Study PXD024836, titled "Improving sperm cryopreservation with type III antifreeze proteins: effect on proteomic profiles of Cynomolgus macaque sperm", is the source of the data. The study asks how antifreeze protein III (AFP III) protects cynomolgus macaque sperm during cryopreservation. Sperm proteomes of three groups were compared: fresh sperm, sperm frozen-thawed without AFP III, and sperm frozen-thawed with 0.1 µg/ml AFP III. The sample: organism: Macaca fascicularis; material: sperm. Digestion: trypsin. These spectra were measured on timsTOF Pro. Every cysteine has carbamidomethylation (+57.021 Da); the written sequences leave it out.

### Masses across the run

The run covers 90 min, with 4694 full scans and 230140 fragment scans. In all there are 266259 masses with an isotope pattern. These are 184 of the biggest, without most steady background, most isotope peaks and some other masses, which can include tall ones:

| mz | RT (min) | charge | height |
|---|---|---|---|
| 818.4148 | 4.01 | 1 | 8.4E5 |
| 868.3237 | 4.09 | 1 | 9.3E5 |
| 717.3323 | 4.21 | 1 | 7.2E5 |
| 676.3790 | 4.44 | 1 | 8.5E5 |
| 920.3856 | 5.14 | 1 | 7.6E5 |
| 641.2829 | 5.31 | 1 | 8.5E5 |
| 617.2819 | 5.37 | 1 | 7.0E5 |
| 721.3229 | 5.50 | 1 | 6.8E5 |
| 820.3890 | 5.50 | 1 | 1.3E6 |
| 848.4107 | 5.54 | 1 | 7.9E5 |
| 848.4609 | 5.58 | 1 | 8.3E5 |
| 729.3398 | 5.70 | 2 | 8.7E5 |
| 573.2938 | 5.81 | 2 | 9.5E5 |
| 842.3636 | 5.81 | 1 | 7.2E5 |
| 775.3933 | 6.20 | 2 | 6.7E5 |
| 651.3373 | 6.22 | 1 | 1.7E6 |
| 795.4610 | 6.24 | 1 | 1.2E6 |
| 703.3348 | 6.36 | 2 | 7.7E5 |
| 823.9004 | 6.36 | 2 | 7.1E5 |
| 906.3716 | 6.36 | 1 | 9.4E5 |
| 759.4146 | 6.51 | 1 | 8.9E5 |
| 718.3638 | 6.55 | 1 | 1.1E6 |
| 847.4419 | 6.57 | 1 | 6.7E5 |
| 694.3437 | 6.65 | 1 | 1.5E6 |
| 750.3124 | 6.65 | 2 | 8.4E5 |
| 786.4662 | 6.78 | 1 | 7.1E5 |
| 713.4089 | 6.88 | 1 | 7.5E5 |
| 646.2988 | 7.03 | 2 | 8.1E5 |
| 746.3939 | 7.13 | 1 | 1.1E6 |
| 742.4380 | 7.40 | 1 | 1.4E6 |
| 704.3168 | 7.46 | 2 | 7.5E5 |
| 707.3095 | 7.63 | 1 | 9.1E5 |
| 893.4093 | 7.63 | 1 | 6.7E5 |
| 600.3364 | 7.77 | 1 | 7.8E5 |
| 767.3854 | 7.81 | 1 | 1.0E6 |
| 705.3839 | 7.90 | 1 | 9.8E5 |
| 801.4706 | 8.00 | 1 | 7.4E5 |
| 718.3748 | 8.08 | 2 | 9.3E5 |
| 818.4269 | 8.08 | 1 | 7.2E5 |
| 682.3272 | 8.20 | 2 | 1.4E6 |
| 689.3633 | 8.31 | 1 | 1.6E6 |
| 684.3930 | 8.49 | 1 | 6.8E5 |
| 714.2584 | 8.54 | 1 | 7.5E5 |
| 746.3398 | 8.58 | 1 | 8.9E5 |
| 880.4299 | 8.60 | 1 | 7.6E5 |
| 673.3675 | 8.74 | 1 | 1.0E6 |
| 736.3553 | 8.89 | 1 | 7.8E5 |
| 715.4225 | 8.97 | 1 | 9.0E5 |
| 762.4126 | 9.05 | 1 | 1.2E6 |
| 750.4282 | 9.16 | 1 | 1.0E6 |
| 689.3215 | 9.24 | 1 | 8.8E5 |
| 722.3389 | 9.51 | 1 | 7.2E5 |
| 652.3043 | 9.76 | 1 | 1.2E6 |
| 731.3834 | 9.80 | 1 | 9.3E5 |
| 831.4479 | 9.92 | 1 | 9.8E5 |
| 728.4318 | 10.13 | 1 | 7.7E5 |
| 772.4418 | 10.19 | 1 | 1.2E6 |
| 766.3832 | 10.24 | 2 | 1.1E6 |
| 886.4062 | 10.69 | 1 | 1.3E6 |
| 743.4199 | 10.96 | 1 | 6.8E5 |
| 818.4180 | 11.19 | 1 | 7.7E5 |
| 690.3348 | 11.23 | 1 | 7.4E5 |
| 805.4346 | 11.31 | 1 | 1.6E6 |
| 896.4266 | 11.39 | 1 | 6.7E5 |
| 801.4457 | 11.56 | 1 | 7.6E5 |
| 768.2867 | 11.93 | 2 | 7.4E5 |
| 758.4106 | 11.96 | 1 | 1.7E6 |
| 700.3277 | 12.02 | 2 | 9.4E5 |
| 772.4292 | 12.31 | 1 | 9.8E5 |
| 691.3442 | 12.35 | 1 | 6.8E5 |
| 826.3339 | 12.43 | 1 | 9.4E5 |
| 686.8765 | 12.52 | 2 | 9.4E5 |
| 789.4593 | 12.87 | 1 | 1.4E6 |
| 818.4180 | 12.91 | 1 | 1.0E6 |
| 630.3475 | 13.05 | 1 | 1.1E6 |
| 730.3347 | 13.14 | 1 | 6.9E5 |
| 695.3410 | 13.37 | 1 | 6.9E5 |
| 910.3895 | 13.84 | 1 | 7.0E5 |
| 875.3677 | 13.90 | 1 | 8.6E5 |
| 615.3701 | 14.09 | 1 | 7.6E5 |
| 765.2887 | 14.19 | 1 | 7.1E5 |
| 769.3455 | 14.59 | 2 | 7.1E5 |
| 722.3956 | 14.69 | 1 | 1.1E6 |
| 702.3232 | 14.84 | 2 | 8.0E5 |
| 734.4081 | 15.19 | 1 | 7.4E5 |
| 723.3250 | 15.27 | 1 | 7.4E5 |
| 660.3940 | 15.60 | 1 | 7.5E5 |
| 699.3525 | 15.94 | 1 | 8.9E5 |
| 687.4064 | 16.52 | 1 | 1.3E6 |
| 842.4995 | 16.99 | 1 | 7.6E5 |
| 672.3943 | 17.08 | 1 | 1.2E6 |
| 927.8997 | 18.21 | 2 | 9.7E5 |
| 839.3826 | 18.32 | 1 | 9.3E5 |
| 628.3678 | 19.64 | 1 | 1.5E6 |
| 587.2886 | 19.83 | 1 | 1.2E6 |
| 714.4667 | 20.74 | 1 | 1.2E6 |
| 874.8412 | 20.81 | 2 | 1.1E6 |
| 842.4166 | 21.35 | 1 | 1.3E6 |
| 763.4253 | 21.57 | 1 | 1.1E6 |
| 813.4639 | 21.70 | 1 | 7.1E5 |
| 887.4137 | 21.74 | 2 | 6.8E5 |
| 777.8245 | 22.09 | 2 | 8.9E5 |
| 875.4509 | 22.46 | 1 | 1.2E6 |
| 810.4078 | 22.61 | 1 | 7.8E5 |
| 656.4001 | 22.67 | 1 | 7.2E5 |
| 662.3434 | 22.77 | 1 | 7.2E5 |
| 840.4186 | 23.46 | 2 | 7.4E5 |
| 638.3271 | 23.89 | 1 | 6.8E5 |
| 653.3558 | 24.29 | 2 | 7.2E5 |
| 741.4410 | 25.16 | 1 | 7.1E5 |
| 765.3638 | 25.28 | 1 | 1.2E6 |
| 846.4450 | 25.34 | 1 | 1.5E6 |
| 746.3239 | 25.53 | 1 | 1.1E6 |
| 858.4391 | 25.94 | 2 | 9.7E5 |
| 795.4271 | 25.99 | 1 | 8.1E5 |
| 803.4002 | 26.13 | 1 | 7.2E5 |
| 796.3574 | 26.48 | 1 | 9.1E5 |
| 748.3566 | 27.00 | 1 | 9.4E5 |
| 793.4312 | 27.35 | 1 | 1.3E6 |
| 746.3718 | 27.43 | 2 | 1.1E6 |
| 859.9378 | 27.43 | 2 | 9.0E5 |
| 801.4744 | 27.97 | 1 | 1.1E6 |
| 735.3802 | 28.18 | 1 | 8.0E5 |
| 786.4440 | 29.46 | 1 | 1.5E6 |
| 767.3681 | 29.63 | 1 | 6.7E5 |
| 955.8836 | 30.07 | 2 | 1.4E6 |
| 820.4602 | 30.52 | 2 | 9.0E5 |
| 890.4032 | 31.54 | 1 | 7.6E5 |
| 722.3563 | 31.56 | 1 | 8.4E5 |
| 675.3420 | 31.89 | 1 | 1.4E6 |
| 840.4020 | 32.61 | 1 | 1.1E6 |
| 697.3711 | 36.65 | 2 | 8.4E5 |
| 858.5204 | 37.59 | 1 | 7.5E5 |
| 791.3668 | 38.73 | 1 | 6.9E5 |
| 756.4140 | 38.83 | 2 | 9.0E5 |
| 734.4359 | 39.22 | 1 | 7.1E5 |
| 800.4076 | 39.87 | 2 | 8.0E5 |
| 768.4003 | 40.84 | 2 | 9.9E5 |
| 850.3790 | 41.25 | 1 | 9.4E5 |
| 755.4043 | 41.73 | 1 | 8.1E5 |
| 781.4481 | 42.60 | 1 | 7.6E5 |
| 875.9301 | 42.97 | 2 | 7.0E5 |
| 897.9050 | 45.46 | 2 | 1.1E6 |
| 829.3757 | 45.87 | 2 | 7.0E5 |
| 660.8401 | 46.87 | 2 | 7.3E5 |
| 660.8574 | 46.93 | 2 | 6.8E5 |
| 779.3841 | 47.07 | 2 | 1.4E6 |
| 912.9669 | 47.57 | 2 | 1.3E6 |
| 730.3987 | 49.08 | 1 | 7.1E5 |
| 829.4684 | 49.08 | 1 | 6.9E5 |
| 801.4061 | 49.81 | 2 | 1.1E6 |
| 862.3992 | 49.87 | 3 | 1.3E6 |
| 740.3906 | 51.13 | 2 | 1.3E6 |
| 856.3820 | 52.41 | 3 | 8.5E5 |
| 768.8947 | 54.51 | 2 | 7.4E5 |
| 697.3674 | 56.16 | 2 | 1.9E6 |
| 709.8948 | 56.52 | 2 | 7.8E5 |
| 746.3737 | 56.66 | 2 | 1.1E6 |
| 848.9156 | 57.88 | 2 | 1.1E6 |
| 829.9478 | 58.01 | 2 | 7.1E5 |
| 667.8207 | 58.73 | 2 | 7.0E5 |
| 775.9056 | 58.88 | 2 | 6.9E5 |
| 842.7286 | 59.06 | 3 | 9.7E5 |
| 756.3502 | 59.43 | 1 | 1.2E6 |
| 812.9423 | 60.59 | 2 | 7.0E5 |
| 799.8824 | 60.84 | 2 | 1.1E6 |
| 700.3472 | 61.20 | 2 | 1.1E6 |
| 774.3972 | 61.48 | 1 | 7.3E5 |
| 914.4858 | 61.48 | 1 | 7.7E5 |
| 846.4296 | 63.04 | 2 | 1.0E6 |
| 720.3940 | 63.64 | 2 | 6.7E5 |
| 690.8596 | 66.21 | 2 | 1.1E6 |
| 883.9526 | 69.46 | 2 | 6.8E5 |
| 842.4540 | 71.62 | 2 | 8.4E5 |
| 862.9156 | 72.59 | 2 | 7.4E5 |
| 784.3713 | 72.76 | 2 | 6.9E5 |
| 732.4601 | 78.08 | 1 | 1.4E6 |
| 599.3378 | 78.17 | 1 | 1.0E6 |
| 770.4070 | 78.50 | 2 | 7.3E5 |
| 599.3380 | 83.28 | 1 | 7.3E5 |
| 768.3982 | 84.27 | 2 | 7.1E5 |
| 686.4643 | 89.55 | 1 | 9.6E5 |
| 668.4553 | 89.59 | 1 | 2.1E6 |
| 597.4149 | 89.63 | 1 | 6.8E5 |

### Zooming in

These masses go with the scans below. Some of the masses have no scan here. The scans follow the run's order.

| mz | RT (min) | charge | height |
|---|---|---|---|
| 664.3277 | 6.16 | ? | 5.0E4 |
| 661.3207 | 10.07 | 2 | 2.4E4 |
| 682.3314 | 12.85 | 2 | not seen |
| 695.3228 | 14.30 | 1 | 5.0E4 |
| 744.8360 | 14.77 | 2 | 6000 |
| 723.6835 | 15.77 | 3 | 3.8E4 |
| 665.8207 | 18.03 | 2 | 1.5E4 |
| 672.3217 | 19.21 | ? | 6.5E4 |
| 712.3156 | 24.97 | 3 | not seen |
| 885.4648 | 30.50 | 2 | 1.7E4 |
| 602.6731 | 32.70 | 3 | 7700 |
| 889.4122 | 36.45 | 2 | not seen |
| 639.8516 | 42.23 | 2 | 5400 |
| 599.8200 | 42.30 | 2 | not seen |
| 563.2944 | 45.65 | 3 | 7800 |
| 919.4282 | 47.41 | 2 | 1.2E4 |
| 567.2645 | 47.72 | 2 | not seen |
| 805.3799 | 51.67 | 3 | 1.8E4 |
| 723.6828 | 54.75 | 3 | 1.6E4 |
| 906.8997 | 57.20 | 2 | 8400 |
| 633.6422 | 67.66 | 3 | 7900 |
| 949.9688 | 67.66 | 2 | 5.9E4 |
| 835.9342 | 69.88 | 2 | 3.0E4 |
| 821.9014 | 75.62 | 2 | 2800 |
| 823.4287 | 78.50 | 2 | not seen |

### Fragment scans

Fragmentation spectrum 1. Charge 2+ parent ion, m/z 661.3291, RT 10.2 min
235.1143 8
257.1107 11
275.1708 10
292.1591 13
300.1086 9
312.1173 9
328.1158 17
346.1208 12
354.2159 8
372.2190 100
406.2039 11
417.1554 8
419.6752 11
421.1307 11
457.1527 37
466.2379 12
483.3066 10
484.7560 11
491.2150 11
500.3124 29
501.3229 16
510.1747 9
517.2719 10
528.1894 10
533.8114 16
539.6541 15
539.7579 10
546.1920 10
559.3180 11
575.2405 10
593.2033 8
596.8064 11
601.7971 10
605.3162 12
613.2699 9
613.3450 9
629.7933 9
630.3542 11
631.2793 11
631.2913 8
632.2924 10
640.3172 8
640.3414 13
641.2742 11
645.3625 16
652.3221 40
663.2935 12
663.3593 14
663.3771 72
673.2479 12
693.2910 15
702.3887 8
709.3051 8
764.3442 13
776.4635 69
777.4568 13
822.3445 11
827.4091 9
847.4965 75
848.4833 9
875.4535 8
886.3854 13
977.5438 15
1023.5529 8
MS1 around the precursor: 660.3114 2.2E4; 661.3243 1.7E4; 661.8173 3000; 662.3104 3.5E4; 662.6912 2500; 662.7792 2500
Best match: ESEEALYKPGAK
Confidence in the match: 99%
Other contenders: none
Fragment matches: 275.1708: y3 | 328.1158: b3-H2O | 346.1208: b3 | 372.2190: y4 | 417.1554: SEEA internal | 457.1527: b4-H2O | 500.3124: y5 | 528.1894: b5-H2O | 546.1920: b5 | 596.8064: y11^2 | 641.2742: b6-H2O | 652.3221: prec-H2O^2 | 663.3771: y6 | 776.4635: y7 | 822.3445: b7 | 847.4965: y8

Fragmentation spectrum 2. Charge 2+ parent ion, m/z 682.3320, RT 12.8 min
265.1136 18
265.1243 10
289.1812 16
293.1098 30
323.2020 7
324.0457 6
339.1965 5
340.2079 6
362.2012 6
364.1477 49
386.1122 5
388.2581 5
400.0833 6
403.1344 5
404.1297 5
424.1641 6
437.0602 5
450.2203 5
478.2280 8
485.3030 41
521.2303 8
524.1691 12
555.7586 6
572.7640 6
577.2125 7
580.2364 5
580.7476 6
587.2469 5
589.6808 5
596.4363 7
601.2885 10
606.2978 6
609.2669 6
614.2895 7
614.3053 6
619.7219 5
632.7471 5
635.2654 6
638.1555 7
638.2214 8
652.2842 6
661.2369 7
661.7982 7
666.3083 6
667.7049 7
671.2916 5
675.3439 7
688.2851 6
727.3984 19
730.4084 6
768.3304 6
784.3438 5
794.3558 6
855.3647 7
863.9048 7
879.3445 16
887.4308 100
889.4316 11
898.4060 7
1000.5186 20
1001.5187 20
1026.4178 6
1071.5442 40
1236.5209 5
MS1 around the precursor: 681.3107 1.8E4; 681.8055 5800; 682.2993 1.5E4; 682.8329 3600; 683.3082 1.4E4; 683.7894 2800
Best match: YEAICNQPVAAK
Confidence in the match: 99%
Other contenders: none
Fragment matches: 265.1136: a2 | 289.1812: y3 | 293.1098: b2 | 339.1965: PVAA internal | 364.1477: b3 | 388.2581: y4 | 403.1344: CNQ internal | 485.3030: y5 | 727.3984: y7 | 879.3445: b7 | 887.4308: y8 | 1000.5186: y9 | 1001.5187: y9 iso1 | 1071.5442: y10

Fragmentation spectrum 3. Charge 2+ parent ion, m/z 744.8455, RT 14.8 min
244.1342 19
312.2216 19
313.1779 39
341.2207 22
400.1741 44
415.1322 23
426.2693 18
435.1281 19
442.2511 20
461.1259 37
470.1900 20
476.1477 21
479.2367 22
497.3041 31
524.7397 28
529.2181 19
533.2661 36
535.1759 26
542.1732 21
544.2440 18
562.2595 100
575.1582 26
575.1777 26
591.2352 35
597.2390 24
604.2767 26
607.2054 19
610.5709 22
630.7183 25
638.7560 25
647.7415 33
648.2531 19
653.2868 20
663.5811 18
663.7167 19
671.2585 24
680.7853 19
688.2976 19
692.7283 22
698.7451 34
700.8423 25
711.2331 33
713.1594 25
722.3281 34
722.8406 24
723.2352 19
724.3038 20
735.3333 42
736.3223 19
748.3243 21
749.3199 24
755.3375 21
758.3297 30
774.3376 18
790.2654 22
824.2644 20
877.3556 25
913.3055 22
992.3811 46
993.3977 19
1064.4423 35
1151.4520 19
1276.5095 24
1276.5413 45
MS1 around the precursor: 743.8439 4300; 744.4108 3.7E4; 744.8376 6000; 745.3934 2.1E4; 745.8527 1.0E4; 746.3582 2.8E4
Best match: LVVNADEGEPGTCK
Confidence in the match: 90%
Other contenders: none
Fragment matches: 312.2216: b3 | 426.2693: b4 | 497.3041: b5 | 544.2440: y5-H2O | 562.2595: y5 | 688.2976: y13^2 | 736.3223: prec-NH3^2 | 748.3243: y7 | 877.3556: y8 | 992.3811: y9 | 1276.5413: y12

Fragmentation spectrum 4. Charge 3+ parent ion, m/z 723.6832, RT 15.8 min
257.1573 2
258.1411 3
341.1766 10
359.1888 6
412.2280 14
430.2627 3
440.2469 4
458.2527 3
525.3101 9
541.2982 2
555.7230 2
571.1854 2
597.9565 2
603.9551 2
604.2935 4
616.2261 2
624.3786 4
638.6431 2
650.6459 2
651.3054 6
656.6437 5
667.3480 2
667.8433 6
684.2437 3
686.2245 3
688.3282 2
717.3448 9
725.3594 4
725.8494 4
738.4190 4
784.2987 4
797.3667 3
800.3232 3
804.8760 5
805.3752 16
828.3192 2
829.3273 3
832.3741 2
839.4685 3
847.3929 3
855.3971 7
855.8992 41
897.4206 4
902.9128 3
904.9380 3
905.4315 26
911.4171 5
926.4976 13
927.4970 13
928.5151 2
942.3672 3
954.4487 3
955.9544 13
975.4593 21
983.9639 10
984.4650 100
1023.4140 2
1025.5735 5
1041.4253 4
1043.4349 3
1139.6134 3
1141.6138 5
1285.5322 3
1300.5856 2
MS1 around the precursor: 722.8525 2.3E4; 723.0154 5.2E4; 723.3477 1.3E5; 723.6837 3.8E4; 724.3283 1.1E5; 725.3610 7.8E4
Best match: SIGTVTCDGRN[Ammonia-loss]VSTNVIHQK
Confidence in the match: 55%
Other contenders: none
Fragment matches: 257.1573: y2-H2O | 258.1411: b3 | 341.1766: b4-H2O | 359.1888: b4 | 412.2280: y3 | 430.2627: a5 | 440.2469: b5-H2O | 458.2527: b5 | 525.3101: y4 | 541.2982: b6-H2O | 624.3786: y5 | 717.3448: y13-NH3^2 | 738.4190: y6 | 797.3667: y14-NH3^2 | 839.4685: y7 | 847.3929: y15-H2O^2 | 897.4206: y16-NH3^2 | 926.4976: y8 | 927.4970: y8 iso1 | 1025.5735: y9

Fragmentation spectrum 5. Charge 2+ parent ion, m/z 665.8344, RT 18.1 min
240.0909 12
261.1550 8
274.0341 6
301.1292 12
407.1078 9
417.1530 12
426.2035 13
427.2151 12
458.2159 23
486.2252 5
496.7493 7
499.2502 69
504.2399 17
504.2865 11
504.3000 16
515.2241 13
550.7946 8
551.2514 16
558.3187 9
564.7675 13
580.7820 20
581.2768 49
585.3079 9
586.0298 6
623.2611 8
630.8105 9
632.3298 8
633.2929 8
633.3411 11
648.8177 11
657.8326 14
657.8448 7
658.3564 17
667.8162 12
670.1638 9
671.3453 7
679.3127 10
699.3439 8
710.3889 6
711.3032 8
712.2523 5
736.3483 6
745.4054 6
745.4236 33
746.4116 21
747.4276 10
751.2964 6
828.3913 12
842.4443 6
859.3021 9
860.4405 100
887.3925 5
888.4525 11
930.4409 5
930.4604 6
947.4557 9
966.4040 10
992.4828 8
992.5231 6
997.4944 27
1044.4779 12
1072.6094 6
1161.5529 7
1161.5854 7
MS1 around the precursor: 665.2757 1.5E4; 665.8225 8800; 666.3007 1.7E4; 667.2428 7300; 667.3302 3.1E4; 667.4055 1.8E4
Best match: AVYHDLEQSIR
Confidence in the match: 99%
Other contenders: none
Fragment matches: 499.2502: y8^2 | 515.2241: VYHD internal | 580.7820: y9^2 | 632.3298: y5 | 671.3453: a6 | 699.3439: b6 | 745.4236: y6 | 828.3913: b7 | 842.4443: y7-H2O | 860.4405: y7 | 997.4944: y8

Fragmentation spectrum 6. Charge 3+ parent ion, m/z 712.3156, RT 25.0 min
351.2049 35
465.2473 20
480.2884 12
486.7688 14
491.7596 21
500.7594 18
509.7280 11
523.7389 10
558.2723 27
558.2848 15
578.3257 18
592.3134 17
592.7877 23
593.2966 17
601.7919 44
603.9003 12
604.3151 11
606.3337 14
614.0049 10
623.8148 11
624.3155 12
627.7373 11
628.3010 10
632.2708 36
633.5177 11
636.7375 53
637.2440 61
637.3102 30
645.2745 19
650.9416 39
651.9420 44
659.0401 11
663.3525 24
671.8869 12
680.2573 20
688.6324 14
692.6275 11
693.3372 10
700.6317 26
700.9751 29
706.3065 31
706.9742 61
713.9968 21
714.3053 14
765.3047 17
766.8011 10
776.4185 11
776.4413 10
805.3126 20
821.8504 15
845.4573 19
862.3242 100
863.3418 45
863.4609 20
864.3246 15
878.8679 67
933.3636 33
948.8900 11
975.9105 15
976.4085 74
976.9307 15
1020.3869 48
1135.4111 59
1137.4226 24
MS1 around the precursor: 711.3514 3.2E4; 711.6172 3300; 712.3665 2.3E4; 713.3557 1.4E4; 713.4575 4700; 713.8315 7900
Best match: ALGHNLGLSHDSAGCYCFR
Confidence in the match: 99%
Other contenders: none
Fragment matches: 491.7596: b10-H2O^2 | 500.7594: b10^2 | 558.2848: b11^2 | 592.7877: b12-H2O^2 | 601.7919: b12^2 | 606.3337: b6 | 627.7373: y10-H2O^2 | 628.3010: b13-H2O^2 | 636.7375: y10^2 | 637.2440: y10^2 iso1 | 637.3102: b13^2 | 645.2745: y4 | 650.9416: y17^3 | 663.3525: b7 | 680.2573: y11^2 | 688.6324: y18^3 | 706.3065: prec-H2O^3 | 765.3047: y13^2 | 776.4413: b8 | 805.3126: y5 | 821.8504: y14^2 | 845.4573: b9-H2O | 862.3242: y6 | 863.4609: b9 | 878.8679: y15^2 | 933.3636: y7 | 975.9105: y17^2 | 1020.3869: y8 | 1135.4111: y9

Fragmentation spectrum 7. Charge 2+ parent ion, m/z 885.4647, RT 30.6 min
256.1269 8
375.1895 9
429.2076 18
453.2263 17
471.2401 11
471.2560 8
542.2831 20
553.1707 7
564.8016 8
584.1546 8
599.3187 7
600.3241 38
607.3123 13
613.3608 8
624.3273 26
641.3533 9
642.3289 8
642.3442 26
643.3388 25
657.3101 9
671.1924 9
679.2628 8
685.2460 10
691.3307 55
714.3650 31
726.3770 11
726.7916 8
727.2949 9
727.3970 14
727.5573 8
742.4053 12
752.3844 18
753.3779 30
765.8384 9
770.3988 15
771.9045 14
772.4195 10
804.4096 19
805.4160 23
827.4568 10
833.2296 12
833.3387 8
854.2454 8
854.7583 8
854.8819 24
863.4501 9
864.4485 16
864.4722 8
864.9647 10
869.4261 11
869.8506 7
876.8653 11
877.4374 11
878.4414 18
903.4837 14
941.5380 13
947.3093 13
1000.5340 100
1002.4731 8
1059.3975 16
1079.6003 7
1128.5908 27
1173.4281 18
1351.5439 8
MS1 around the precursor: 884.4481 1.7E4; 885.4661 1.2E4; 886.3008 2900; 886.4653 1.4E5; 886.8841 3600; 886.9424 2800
Best match: EVLEK[Carbamyl]QPVLSQTEAR
Confidence in the match: 40%
Other contenders: none
Fragment matches: 429.2076: EK[Carbamyl]Q internal | 453.2263: b4-H2O | 471.2401: b4 | 564.8016: y10^2 | 624.3273: b5-H2O | 642.3442: b5 | 691.3307: y6 | 742.4053: a6 | 752.3844: b6-H2O | 753.3779: b6-NH3 | 770.3988: b6 | 804.4096: y7 | 903.4837: y8 | 1000.5340: y9 | 1079.6003: b9 | 1128.5908: y10

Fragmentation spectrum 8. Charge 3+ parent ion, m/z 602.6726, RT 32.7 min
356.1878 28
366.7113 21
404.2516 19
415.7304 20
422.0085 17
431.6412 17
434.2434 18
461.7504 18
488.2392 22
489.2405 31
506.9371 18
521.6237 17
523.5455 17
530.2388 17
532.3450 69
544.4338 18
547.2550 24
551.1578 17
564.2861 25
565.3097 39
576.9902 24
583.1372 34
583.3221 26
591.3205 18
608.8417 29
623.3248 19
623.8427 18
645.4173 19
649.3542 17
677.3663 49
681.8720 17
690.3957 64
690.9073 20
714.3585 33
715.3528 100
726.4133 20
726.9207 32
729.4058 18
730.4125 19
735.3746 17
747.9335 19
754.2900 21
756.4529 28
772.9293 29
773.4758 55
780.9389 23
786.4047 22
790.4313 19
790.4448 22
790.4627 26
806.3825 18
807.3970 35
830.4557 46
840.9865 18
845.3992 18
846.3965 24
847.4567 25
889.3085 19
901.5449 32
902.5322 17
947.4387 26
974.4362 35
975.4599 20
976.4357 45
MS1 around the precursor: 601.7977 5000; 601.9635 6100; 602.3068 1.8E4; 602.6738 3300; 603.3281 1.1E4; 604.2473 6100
Best match: LNQAHLEVQQLKASVK
Confidence in the match: 99%
Other contenders: none
Fragment matches: 356.1878: b3 | 404.2516: y4 | 532.3450: y5 | 547.2550: b5-NH3 | 564.2861: b5 | 645.4173: y6 | 677.3663: b6 | 681.8720: y12-NH3^2 | 690.3957: y12^2 | 756.4529: y7-NH3 | 773.4758: y7 | 780.9389: b14^2 | 830.4557: b15^2 | 901.5449: y8

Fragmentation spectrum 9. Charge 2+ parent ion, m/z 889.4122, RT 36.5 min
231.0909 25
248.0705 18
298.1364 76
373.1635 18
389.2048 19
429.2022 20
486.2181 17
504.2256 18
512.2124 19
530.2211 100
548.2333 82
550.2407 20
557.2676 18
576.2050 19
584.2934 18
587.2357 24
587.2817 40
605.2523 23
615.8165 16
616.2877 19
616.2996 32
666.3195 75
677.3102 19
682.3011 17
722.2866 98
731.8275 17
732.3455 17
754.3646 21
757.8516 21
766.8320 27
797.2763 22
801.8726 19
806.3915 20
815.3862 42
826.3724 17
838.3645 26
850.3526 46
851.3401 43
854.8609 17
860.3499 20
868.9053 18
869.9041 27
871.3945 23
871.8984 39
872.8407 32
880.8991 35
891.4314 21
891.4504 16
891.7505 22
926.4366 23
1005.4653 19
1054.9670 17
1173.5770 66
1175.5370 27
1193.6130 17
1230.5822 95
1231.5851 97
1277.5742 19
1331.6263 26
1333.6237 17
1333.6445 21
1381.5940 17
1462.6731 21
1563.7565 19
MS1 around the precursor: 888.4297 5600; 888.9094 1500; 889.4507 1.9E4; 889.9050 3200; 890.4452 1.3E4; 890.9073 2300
Best match: ESVMTGPLLQSCCAPK
Confidence in the match: 90%
Other contenders: none
Fragment matches: 298.1364: b3-H2O | 530.2211: b5-H2O | 548.2333: b5 | 587.2357: b6-H2O | 587.2817: y10^2 | 605.2523: b6 | 666.3195: y12^2 | 722.2866: y6 | 731.8275: y13^2 | 815.3862: b8 | 850.3526: y7 | 880.8991: prec-NH3^2 | 1173.5770: y10 | 1230.5822: y11 | 1231.5851: y11 iso1 | 1331.6263: y12 | 1462.6731: y13

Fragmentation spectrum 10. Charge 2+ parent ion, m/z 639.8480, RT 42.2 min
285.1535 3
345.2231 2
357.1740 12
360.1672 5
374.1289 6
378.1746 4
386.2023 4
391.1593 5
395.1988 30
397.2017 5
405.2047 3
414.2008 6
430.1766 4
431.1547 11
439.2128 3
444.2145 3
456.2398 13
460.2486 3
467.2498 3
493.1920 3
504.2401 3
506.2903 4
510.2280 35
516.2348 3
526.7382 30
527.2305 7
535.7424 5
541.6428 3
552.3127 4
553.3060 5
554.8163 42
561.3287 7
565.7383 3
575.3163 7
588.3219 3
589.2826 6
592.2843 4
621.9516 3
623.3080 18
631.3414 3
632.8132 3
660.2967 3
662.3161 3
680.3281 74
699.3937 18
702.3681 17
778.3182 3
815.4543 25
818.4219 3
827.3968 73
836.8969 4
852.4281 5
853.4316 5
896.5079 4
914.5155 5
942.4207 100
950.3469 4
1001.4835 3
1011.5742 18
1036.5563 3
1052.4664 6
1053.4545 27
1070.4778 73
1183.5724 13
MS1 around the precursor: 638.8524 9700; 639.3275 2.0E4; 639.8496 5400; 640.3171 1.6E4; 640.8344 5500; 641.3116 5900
Best match: HQVVINCAIPK
Confidence in the match: 45%
Other contenders: none
Fragment matches: 588.3219: y5 | 631.3414: prec-NH3^2 | 702.3681: y6 | 815.4543: y7 | 914.5155: y8

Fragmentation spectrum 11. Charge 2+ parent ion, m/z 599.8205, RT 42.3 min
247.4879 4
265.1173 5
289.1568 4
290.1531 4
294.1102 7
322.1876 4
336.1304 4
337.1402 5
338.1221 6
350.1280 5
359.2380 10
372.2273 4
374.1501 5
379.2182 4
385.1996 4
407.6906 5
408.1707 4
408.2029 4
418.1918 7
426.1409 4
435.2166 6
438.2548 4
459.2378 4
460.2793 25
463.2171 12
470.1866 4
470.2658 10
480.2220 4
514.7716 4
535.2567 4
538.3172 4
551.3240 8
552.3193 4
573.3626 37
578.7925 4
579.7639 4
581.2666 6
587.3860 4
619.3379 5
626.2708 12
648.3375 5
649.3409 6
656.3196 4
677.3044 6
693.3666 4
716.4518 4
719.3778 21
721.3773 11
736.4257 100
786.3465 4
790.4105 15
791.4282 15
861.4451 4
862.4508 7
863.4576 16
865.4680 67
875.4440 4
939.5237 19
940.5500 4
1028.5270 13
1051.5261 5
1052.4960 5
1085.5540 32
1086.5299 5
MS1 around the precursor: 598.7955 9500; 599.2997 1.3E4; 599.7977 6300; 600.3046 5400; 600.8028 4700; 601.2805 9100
Best match: LGYEYITAIR
Confidence in the match: 99%
Other contenders: none
Fragment matches: 350.1280: GYE internal | 359.2380: y3 | 435.2166: a4 | 460.2793: y4 | 463.2171: b4 | 514.7716: y8^2 | 573.3626: y5 | 626.2708: b5 | 736.4257: y6 | 865.4680: y7 | 1028.5270: y8 | 1085.5540: y9

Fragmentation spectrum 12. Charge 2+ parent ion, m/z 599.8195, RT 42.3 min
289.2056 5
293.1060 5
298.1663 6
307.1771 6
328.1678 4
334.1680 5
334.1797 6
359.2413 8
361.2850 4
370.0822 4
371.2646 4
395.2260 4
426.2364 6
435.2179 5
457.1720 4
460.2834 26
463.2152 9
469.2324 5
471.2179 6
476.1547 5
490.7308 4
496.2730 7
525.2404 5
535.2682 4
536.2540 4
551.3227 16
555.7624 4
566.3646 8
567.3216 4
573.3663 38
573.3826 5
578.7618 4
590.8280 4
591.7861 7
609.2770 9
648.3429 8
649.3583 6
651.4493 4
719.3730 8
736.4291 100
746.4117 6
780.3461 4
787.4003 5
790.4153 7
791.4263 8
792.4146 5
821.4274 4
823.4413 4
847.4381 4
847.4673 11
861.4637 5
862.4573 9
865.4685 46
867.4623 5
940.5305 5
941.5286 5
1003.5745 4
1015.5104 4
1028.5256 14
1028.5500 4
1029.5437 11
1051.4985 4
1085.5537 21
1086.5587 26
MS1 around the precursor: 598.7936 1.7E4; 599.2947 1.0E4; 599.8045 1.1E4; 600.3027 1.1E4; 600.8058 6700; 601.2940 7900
Same precursor as scan 11 and at about the same time. Recurring here: scan 11's b4, y3, y4, y5, y6, y7, y8 and y9.
Best match: LGYEYITAIR
Confidence in the match: 99%
Other contenders: none
Fragment matches: 359.2413: y3 | 435.2179: a4 | 460.2834: y4 | 463.2152: b4 | 573.3663: y5 | 736.4291: y6 | 847.4673: y7-H2O | 865.4685: y7 | 1028.5256: y8 | 1085.5537: y9 | 1086.5587: y9 iso1

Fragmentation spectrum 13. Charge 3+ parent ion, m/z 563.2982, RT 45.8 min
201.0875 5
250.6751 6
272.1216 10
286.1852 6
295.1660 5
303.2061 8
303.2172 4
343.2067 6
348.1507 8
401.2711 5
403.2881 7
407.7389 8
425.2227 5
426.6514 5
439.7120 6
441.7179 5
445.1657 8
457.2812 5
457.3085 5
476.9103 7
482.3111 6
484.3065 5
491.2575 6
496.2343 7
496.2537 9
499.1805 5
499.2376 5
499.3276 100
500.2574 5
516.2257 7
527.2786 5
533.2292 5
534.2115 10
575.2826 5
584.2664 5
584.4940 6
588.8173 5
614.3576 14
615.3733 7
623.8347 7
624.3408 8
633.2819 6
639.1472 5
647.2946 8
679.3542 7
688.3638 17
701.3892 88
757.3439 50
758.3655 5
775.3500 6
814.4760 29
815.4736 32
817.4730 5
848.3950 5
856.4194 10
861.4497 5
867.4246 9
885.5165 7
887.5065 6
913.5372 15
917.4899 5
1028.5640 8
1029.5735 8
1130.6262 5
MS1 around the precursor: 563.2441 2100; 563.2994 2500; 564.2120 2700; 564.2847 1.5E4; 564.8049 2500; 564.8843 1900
Best match: QIAEAFDVLSDPVKR
Confidence in the match: 99%
Other contenders: none
Fragment matches: 201.0875: AE internal | 272.1216: AEA internal | 286.1852: y2-NH3 | 303.2172: y2 | 348.1507: EAF internal | 407.7389: y7^2 | 457.2812: y8^2 | 482.3111: y4-NH3 | 496.2343: b5-NH3 | 499.3276: y4 | 614.3576: y5 | 623.8347: y11^2 | 624.3408: y11^2 iso1 | 679.3542: y12-H2O^2 | 688.3638: y12^2 | 701.3892: y6 | 757.3439: b7-H2O | 775.3500: b7 | 814.4760: y7 | 856.4194: b8-H2O | 913.5372: y8 | 1028.5640: y9 | 1029.5735: y9 iso1

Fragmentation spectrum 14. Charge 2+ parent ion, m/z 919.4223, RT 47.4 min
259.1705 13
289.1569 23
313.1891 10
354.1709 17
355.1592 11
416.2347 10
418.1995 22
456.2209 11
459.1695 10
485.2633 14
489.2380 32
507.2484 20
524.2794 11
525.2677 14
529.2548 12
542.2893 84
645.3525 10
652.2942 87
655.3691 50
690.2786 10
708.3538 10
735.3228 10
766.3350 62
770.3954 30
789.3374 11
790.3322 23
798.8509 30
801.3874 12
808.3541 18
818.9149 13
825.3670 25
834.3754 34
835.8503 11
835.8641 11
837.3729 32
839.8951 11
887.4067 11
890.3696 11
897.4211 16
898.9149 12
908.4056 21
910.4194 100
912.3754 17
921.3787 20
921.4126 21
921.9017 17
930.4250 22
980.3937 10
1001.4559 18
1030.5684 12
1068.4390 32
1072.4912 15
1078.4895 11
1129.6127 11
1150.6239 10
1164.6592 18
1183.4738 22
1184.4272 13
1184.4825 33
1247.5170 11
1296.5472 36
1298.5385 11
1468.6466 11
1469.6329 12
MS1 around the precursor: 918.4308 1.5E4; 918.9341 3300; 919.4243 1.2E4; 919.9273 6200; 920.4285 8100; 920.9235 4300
Best match: GIAQTALDCAANYAENR
Confidence in the match: 99%
Other contenders: none
Fragment matches: 289.1569: y2 | 418.1995: y3 | 489.2380: y4 | 524.2794: b6-H2O | 525.2677: b6-NH3 | 542.2893: b6 | 652.2942: y5 | 655.3691: b7 | 766.3350: y6 | 770.3954: b8 | 790.3322: y14-NH3^2 | 798.8509: y14^2 | 825.3670: y15-H2O^2 | 834.3754: y15^2 | 837.3729: y7 | 908.4056: y8 | 910.4194: prec-H2O^2 | 930.4250: b9 | 1001.4559: b10 | 1068.4390: y9 | 1072.4912: b11 | 1183.4738: y10 | 1296.5472: y11 | 1468.6466: y13

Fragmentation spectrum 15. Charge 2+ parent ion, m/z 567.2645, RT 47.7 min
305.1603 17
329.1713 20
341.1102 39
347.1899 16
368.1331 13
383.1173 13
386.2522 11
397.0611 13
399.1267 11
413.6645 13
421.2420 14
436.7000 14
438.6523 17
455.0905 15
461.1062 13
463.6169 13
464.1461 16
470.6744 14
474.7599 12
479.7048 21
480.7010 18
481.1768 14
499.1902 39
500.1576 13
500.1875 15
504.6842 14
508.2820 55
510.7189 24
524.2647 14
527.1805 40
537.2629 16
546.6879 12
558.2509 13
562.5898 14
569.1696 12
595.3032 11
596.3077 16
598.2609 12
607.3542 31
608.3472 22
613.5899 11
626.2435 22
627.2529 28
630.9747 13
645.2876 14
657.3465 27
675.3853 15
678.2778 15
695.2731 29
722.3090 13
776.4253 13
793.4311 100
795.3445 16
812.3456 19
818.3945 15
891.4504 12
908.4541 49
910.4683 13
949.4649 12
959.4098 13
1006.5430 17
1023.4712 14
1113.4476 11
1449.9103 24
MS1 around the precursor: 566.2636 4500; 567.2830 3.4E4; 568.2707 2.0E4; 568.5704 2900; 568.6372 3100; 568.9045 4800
Best match: QD[Dehydrated]DWVSVFR
Confidence in the match: 80%
Other contenders: none
Fragment matches: 305.1603: y2-NH3 | 341.1102: b3 | 399.1267: D[Dehydrated]DW internal | 499.1902: a4 | 508.2820: y4 | 527.1805: b4 | 558.2509: prec-H2O^2 | 607.3542: y5 | 626.2435: b5 | 695.2731: b6-H2O | 793.4311: y6 | 795.3445: b7-NH3 | 812.3456: b7 | 891.4504: y7-NH3 | 908.4541: y7 | 959.4098: b8

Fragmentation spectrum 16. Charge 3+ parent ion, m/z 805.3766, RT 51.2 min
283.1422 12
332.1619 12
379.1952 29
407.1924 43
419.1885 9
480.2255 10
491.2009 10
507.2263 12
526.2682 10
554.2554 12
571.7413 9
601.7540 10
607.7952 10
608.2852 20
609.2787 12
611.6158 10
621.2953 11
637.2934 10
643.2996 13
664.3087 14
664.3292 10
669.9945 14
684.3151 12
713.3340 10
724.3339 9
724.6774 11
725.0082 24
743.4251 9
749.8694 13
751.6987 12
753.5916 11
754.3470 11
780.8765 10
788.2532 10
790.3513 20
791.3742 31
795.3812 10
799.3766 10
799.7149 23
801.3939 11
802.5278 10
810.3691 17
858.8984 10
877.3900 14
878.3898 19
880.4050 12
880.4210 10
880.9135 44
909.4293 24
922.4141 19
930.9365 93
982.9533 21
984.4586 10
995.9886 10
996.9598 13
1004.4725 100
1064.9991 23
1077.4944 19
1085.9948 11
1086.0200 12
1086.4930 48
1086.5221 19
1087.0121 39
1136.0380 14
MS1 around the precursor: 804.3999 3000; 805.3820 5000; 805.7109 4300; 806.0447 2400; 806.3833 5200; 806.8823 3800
Best match: GSVYFTCTK[Carbamyl]IHSLSPWCATR
Confidence in the match: 90%
Other contenders: none
Fragment matches: 379.1952: a4 | 407.1924: b4 | 507.2263: y4 | 554.2554: b5 | 607.7952: y10^2 | 637.2934: b6-H2O | 664.3292: y11^2 | 724.3339: y17^3 | 749.8694: y12^2 | 790.3513: y6 | 799.3766: prec-H2O^3 | 799.7149: prec-NH3^3 | 877.3900: y7 | 880.4210: y14^2 | 922.4141: y15-NH3^2 | 930.9365: y15^2 | 1004.4725: y16^2 | 1077.4944: y9 | 1086.0200: y17^2 | 1086.5221: y17^2 iso1

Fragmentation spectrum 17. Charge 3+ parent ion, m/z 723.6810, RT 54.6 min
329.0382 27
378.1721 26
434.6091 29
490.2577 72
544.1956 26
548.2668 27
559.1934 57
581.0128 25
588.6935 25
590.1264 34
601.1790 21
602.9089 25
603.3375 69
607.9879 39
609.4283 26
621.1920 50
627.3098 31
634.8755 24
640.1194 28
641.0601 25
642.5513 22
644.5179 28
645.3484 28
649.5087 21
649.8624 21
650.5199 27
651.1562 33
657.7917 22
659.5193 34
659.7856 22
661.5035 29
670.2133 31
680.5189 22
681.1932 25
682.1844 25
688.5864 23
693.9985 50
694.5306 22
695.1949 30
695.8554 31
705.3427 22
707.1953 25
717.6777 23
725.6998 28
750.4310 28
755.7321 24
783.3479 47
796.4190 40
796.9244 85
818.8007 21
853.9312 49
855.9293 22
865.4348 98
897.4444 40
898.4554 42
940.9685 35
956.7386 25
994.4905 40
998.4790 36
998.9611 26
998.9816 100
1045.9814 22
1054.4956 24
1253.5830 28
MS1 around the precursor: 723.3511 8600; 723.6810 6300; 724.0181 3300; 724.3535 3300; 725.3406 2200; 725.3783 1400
Best match: no confident match

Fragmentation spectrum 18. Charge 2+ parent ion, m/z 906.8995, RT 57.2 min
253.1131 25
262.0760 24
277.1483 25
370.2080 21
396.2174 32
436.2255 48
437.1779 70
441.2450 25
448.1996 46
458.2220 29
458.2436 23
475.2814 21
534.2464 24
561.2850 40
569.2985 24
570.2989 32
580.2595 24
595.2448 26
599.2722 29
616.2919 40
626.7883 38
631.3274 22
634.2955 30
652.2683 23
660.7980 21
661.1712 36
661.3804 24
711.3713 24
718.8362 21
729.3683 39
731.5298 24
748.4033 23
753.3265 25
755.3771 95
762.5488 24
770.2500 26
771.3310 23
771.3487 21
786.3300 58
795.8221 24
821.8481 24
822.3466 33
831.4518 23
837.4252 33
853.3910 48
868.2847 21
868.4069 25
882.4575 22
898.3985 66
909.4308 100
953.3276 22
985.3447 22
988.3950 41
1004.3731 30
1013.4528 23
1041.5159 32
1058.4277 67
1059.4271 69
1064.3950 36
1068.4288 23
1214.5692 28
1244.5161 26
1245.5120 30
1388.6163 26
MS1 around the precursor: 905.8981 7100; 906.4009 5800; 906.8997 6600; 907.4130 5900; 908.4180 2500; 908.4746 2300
Best match: GLAQAGAWACFDEFNR
Confidence in the match: 85%
Other contenders: none
Fragment matches: 370.2080: b4 | 436.2255: y3 | 441.2450: b5 | 569.2985: b7 | 755.3771: b8 | 786.3300: y13^2 | 821.8481: y14^2 | 822.3466: y14^2 iso1 | 898.3985: prec-NH3^2 | 1058.4277: y8 | 1059.4271: y8 iso1 | 1244.5161: y9 | 1245.5120: y9 iso1

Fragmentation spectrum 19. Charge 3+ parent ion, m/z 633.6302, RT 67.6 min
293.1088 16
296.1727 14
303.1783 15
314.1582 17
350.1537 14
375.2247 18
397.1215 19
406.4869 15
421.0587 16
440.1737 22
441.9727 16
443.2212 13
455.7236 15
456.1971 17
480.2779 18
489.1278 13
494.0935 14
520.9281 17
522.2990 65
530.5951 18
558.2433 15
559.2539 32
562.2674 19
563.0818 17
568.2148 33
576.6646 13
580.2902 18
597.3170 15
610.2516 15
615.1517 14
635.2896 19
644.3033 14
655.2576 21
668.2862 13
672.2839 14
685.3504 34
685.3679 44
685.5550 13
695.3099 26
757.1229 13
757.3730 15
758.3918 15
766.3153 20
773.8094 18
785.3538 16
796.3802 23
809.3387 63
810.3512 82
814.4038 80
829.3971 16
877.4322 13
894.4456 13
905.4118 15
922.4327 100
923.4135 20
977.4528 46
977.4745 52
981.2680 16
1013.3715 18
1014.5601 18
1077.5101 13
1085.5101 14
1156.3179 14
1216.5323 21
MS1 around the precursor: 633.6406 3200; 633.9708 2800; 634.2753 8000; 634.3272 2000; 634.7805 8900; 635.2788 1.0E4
Best match: HPPTFDNLYEYFISR
Confidence in the match: 90%
Other contenders: none
Fragment matches: 314.1582: b3-H2O | 522.2990: y4 | 562.2674: b5-H2O | 580.2902: b5 | 685.3679: y5 | 695.3099: b6 | 814.4038: y6 | 894.4456: a8 | 905.4118: b8-NH3 | 922.4327: b8 | 977.4745: y7 | 1085.5101: b9

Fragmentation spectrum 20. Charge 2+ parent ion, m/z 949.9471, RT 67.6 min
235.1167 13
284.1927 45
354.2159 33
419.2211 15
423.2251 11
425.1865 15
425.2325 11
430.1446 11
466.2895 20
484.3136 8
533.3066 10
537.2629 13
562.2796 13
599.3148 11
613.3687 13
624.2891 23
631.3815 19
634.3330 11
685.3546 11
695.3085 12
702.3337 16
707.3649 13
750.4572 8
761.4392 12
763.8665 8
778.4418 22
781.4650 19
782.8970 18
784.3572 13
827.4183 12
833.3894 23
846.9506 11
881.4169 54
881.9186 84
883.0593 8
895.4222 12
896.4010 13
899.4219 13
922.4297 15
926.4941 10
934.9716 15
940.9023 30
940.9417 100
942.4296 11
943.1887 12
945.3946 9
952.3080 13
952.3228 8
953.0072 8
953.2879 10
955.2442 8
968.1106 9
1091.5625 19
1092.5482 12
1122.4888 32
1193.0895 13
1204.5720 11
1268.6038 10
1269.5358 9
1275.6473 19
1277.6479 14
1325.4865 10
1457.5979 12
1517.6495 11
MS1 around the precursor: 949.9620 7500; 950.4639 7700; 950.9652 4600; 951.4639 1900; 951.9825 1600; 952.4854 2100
The same neutral mass as scan 19, at another charge and at about the same time. Recurring here: scan 19's b6, b8 and y5.
Best match: HPPTFDNLYEYFISR
Confidence in the match: 90%
Other contenders: none
Fragment matches: 235.1167: b2 | 537.2629: y8-NH3^2 | 562.2796: b5-H2O | 685.3546: y5 | 695.3085: b6 | 784.3572: y12^2 | 881.4169: y14^2 | 881.9186: y14^2 iso1 | 922.4297: b8 | 940.9417: prec-H2O^2 | 1204.5720: y9

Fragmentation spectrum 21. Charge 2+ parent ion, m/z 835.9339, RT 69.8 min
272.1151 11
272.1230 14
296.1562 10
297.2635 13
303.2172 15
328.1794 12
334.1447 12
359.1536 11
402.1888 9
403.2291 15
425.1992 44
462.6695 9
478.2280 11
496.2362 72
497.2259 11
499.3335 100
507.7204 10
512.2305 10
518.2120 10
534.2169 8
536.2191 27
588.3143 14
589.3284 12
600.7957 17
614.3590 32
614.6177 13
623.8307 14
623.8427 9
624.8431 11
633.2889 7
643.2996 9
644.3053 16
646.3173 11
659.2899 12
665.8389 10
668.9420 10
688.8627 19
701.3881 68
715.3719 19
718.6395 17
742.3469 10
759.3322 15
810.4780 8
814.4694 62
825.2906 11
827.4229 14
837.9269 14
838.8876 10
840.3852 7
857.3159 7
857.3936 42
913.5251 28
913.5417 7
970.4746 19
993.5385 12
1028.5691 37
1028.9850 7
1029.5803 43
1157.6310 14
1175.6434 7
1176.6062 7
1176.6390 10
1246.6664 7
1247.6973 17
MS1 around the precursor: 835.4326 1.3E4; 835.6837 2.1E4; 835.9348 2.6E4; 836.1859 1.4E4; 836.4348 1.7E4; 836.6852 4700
Relative to scan 13, this peptide measures about 17.02 Da lighter. Shared peaks include scan 13's y2, y4, y5, y6, y7, y8, y9 and y11^2.
Best match: [Gln->pyro-Glu]-QIAEAFDVLSDPVKR
Confidence in the match: 99%
Other contenders: none
Fragment matches: 272.1230: AEA internal | 296.1562: b3 | 303.2172: y2 | 425.1992: b4 | 478.2280: b5-H2O | 496.2362: b5 | 499.3335: y4 | 588.3143: y10^2 | 614.3590: y5 | 623.8427: y11^2 | 643.2996: b6 | 701.3881: y6 | 715.3719: y13-NH3^2 | 814.4694: y7 | 827.4229: prec-NH3^2 | 840.3852: b8-NH3 | 857.3936: b8 | 913.5417: y8 | 970.4746: b9 | 1028.5691: y9 | 1029.5803: y9 iso1 | 1157.6310: y10-H2O | 1175.6434: y10 | 1176.6390: y10 iso1 | 1246.6664: y11

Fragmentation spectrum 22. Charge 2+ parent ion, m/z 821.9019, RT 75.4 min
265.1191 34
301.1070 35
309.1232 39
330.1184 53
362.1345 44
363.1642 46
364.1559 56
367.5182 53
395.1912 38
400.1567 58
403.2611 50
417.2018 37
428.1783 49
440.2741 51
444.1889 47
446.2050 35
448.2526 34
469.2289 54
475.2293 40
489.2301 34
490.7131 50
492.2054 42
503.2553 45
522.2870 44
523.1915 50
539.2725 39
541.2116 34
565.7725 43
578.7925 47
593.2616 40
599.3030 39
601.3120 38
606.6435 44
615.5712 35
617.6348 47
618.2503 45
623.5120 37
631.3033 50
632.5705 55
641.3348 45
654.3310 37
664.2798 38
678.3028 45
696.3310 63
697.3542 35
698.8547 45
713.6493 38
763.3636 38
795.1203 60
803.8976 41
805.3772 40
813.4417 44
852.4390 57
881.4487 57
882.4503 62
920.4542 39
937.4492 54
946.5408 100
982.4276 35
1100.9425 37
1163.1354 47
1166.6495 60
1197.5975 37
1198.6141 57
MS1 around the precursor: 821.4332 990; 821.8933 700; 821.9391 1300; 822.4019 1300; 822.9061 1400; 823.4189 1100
Best match: EPAPDSGLLGLFQGQN
Confidence in the match: 65%
Other contenders: none
Fragment matches: 301.1070: y3-NH3 | 395.1912: b4 | 492.2054: b5-H2O | 593.2616: y5 | 763.3636: y7 | 937.4492: b10 | 1197.5975: b12

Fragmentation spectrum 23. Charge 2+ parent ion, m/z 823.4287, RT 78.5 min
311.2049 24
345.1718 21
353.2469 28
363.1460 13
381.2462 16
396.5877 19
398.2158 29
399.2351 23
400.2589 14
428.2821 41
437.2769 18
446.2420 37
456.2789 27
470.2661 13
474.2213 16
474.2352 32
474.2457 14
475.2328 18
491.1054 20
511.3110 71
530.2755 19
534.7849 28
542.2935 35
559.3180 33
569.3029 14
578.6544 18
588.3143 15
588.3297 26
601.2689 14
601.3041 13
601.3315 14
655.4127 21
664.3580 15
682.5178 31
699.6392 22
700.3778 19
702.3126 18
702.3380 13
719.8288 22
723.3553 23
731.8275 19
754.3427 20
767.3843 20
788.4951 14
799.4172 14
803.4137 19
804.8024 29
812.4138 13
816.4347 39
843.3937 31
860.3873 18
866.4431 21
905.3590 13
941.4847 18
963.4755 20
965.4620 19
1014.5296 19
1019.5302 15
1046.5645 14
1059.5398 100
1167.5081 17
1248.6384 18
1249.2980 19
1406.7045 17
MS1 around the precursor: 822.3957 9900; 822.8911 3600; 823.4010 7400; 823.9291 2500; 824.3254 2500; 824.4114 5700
Best match: LALTGMPFLTGFYSK
Confidence in the match: 75%
Other contenders: none
Fragment matches: 381.2462: b4-H2O | 428.2821: a5 | 456.2789: b5 | 530.2755: y9^2 | 569.3029: b6-H2O | 601.3041: y5 | 702.3380: y6 | 1059.5398: y9

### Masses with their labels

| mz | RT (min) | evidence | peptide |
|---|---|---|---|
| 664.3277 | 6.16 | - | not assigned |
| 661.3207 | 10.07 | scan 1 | ESEEALYKPGAK |
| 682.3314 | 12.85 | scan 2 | YEAICNQPVAAK |
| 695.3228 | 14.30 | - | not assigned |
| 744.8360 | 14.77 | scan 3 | LVVNADEGEPGTCK |
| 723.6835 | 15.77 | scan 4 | SIGTVTCDGRN[Ammonia-loss]VSTNVIHQK (uncertain) |
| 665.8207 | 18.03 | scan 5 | AVYHDLEQSIR |
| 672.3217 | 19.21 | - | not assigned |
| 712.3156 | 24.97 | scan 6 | ALGHNLGLSHDSAGCYCFR |
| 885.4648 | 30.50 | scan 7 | EVLEK[Carbamyl]QPVLSQTEAR (only a guess) |
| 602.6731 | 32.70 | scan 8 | LNQAHLEVQQLKASVK |
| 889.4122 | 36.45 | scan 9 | ESVMTGPLLQSCCAPK |
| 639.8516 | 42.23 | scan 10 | HQVVINCAIPK (only a guess) |
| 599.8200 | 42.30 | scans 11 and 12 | LGYEYITAIR |
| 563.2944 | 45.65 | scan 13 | QIAEAFDVLSDPVKR |
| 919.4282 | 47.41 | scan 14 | GIAQTALDCAANYAENR |
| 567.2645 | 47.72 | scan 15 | QD[Dehydrated]DWVSVFR (uncertain) |
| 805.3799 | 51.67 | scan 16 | GSVYFTCTK[Carbamyl]IHSLSPWCATR |
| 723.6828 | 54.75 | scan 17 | not assigned |
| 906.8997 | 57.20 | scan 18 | GLAQAGAWACFDEFNR |
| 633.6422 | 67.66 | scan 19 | HPPTFDNLYEYFISR |
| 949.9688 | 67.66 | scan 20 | HPPTFDNLYEYFISR |
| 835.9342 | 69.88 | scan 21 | [Gln->pyro-Glu]-QIAEAFDVLSDPVKR |
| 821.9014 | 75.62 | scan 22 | EPAPDSGLLGLFQGQN (uncertain) |
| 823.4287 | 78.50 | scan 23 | LALTGMPFLTGFYSK (uncertain) |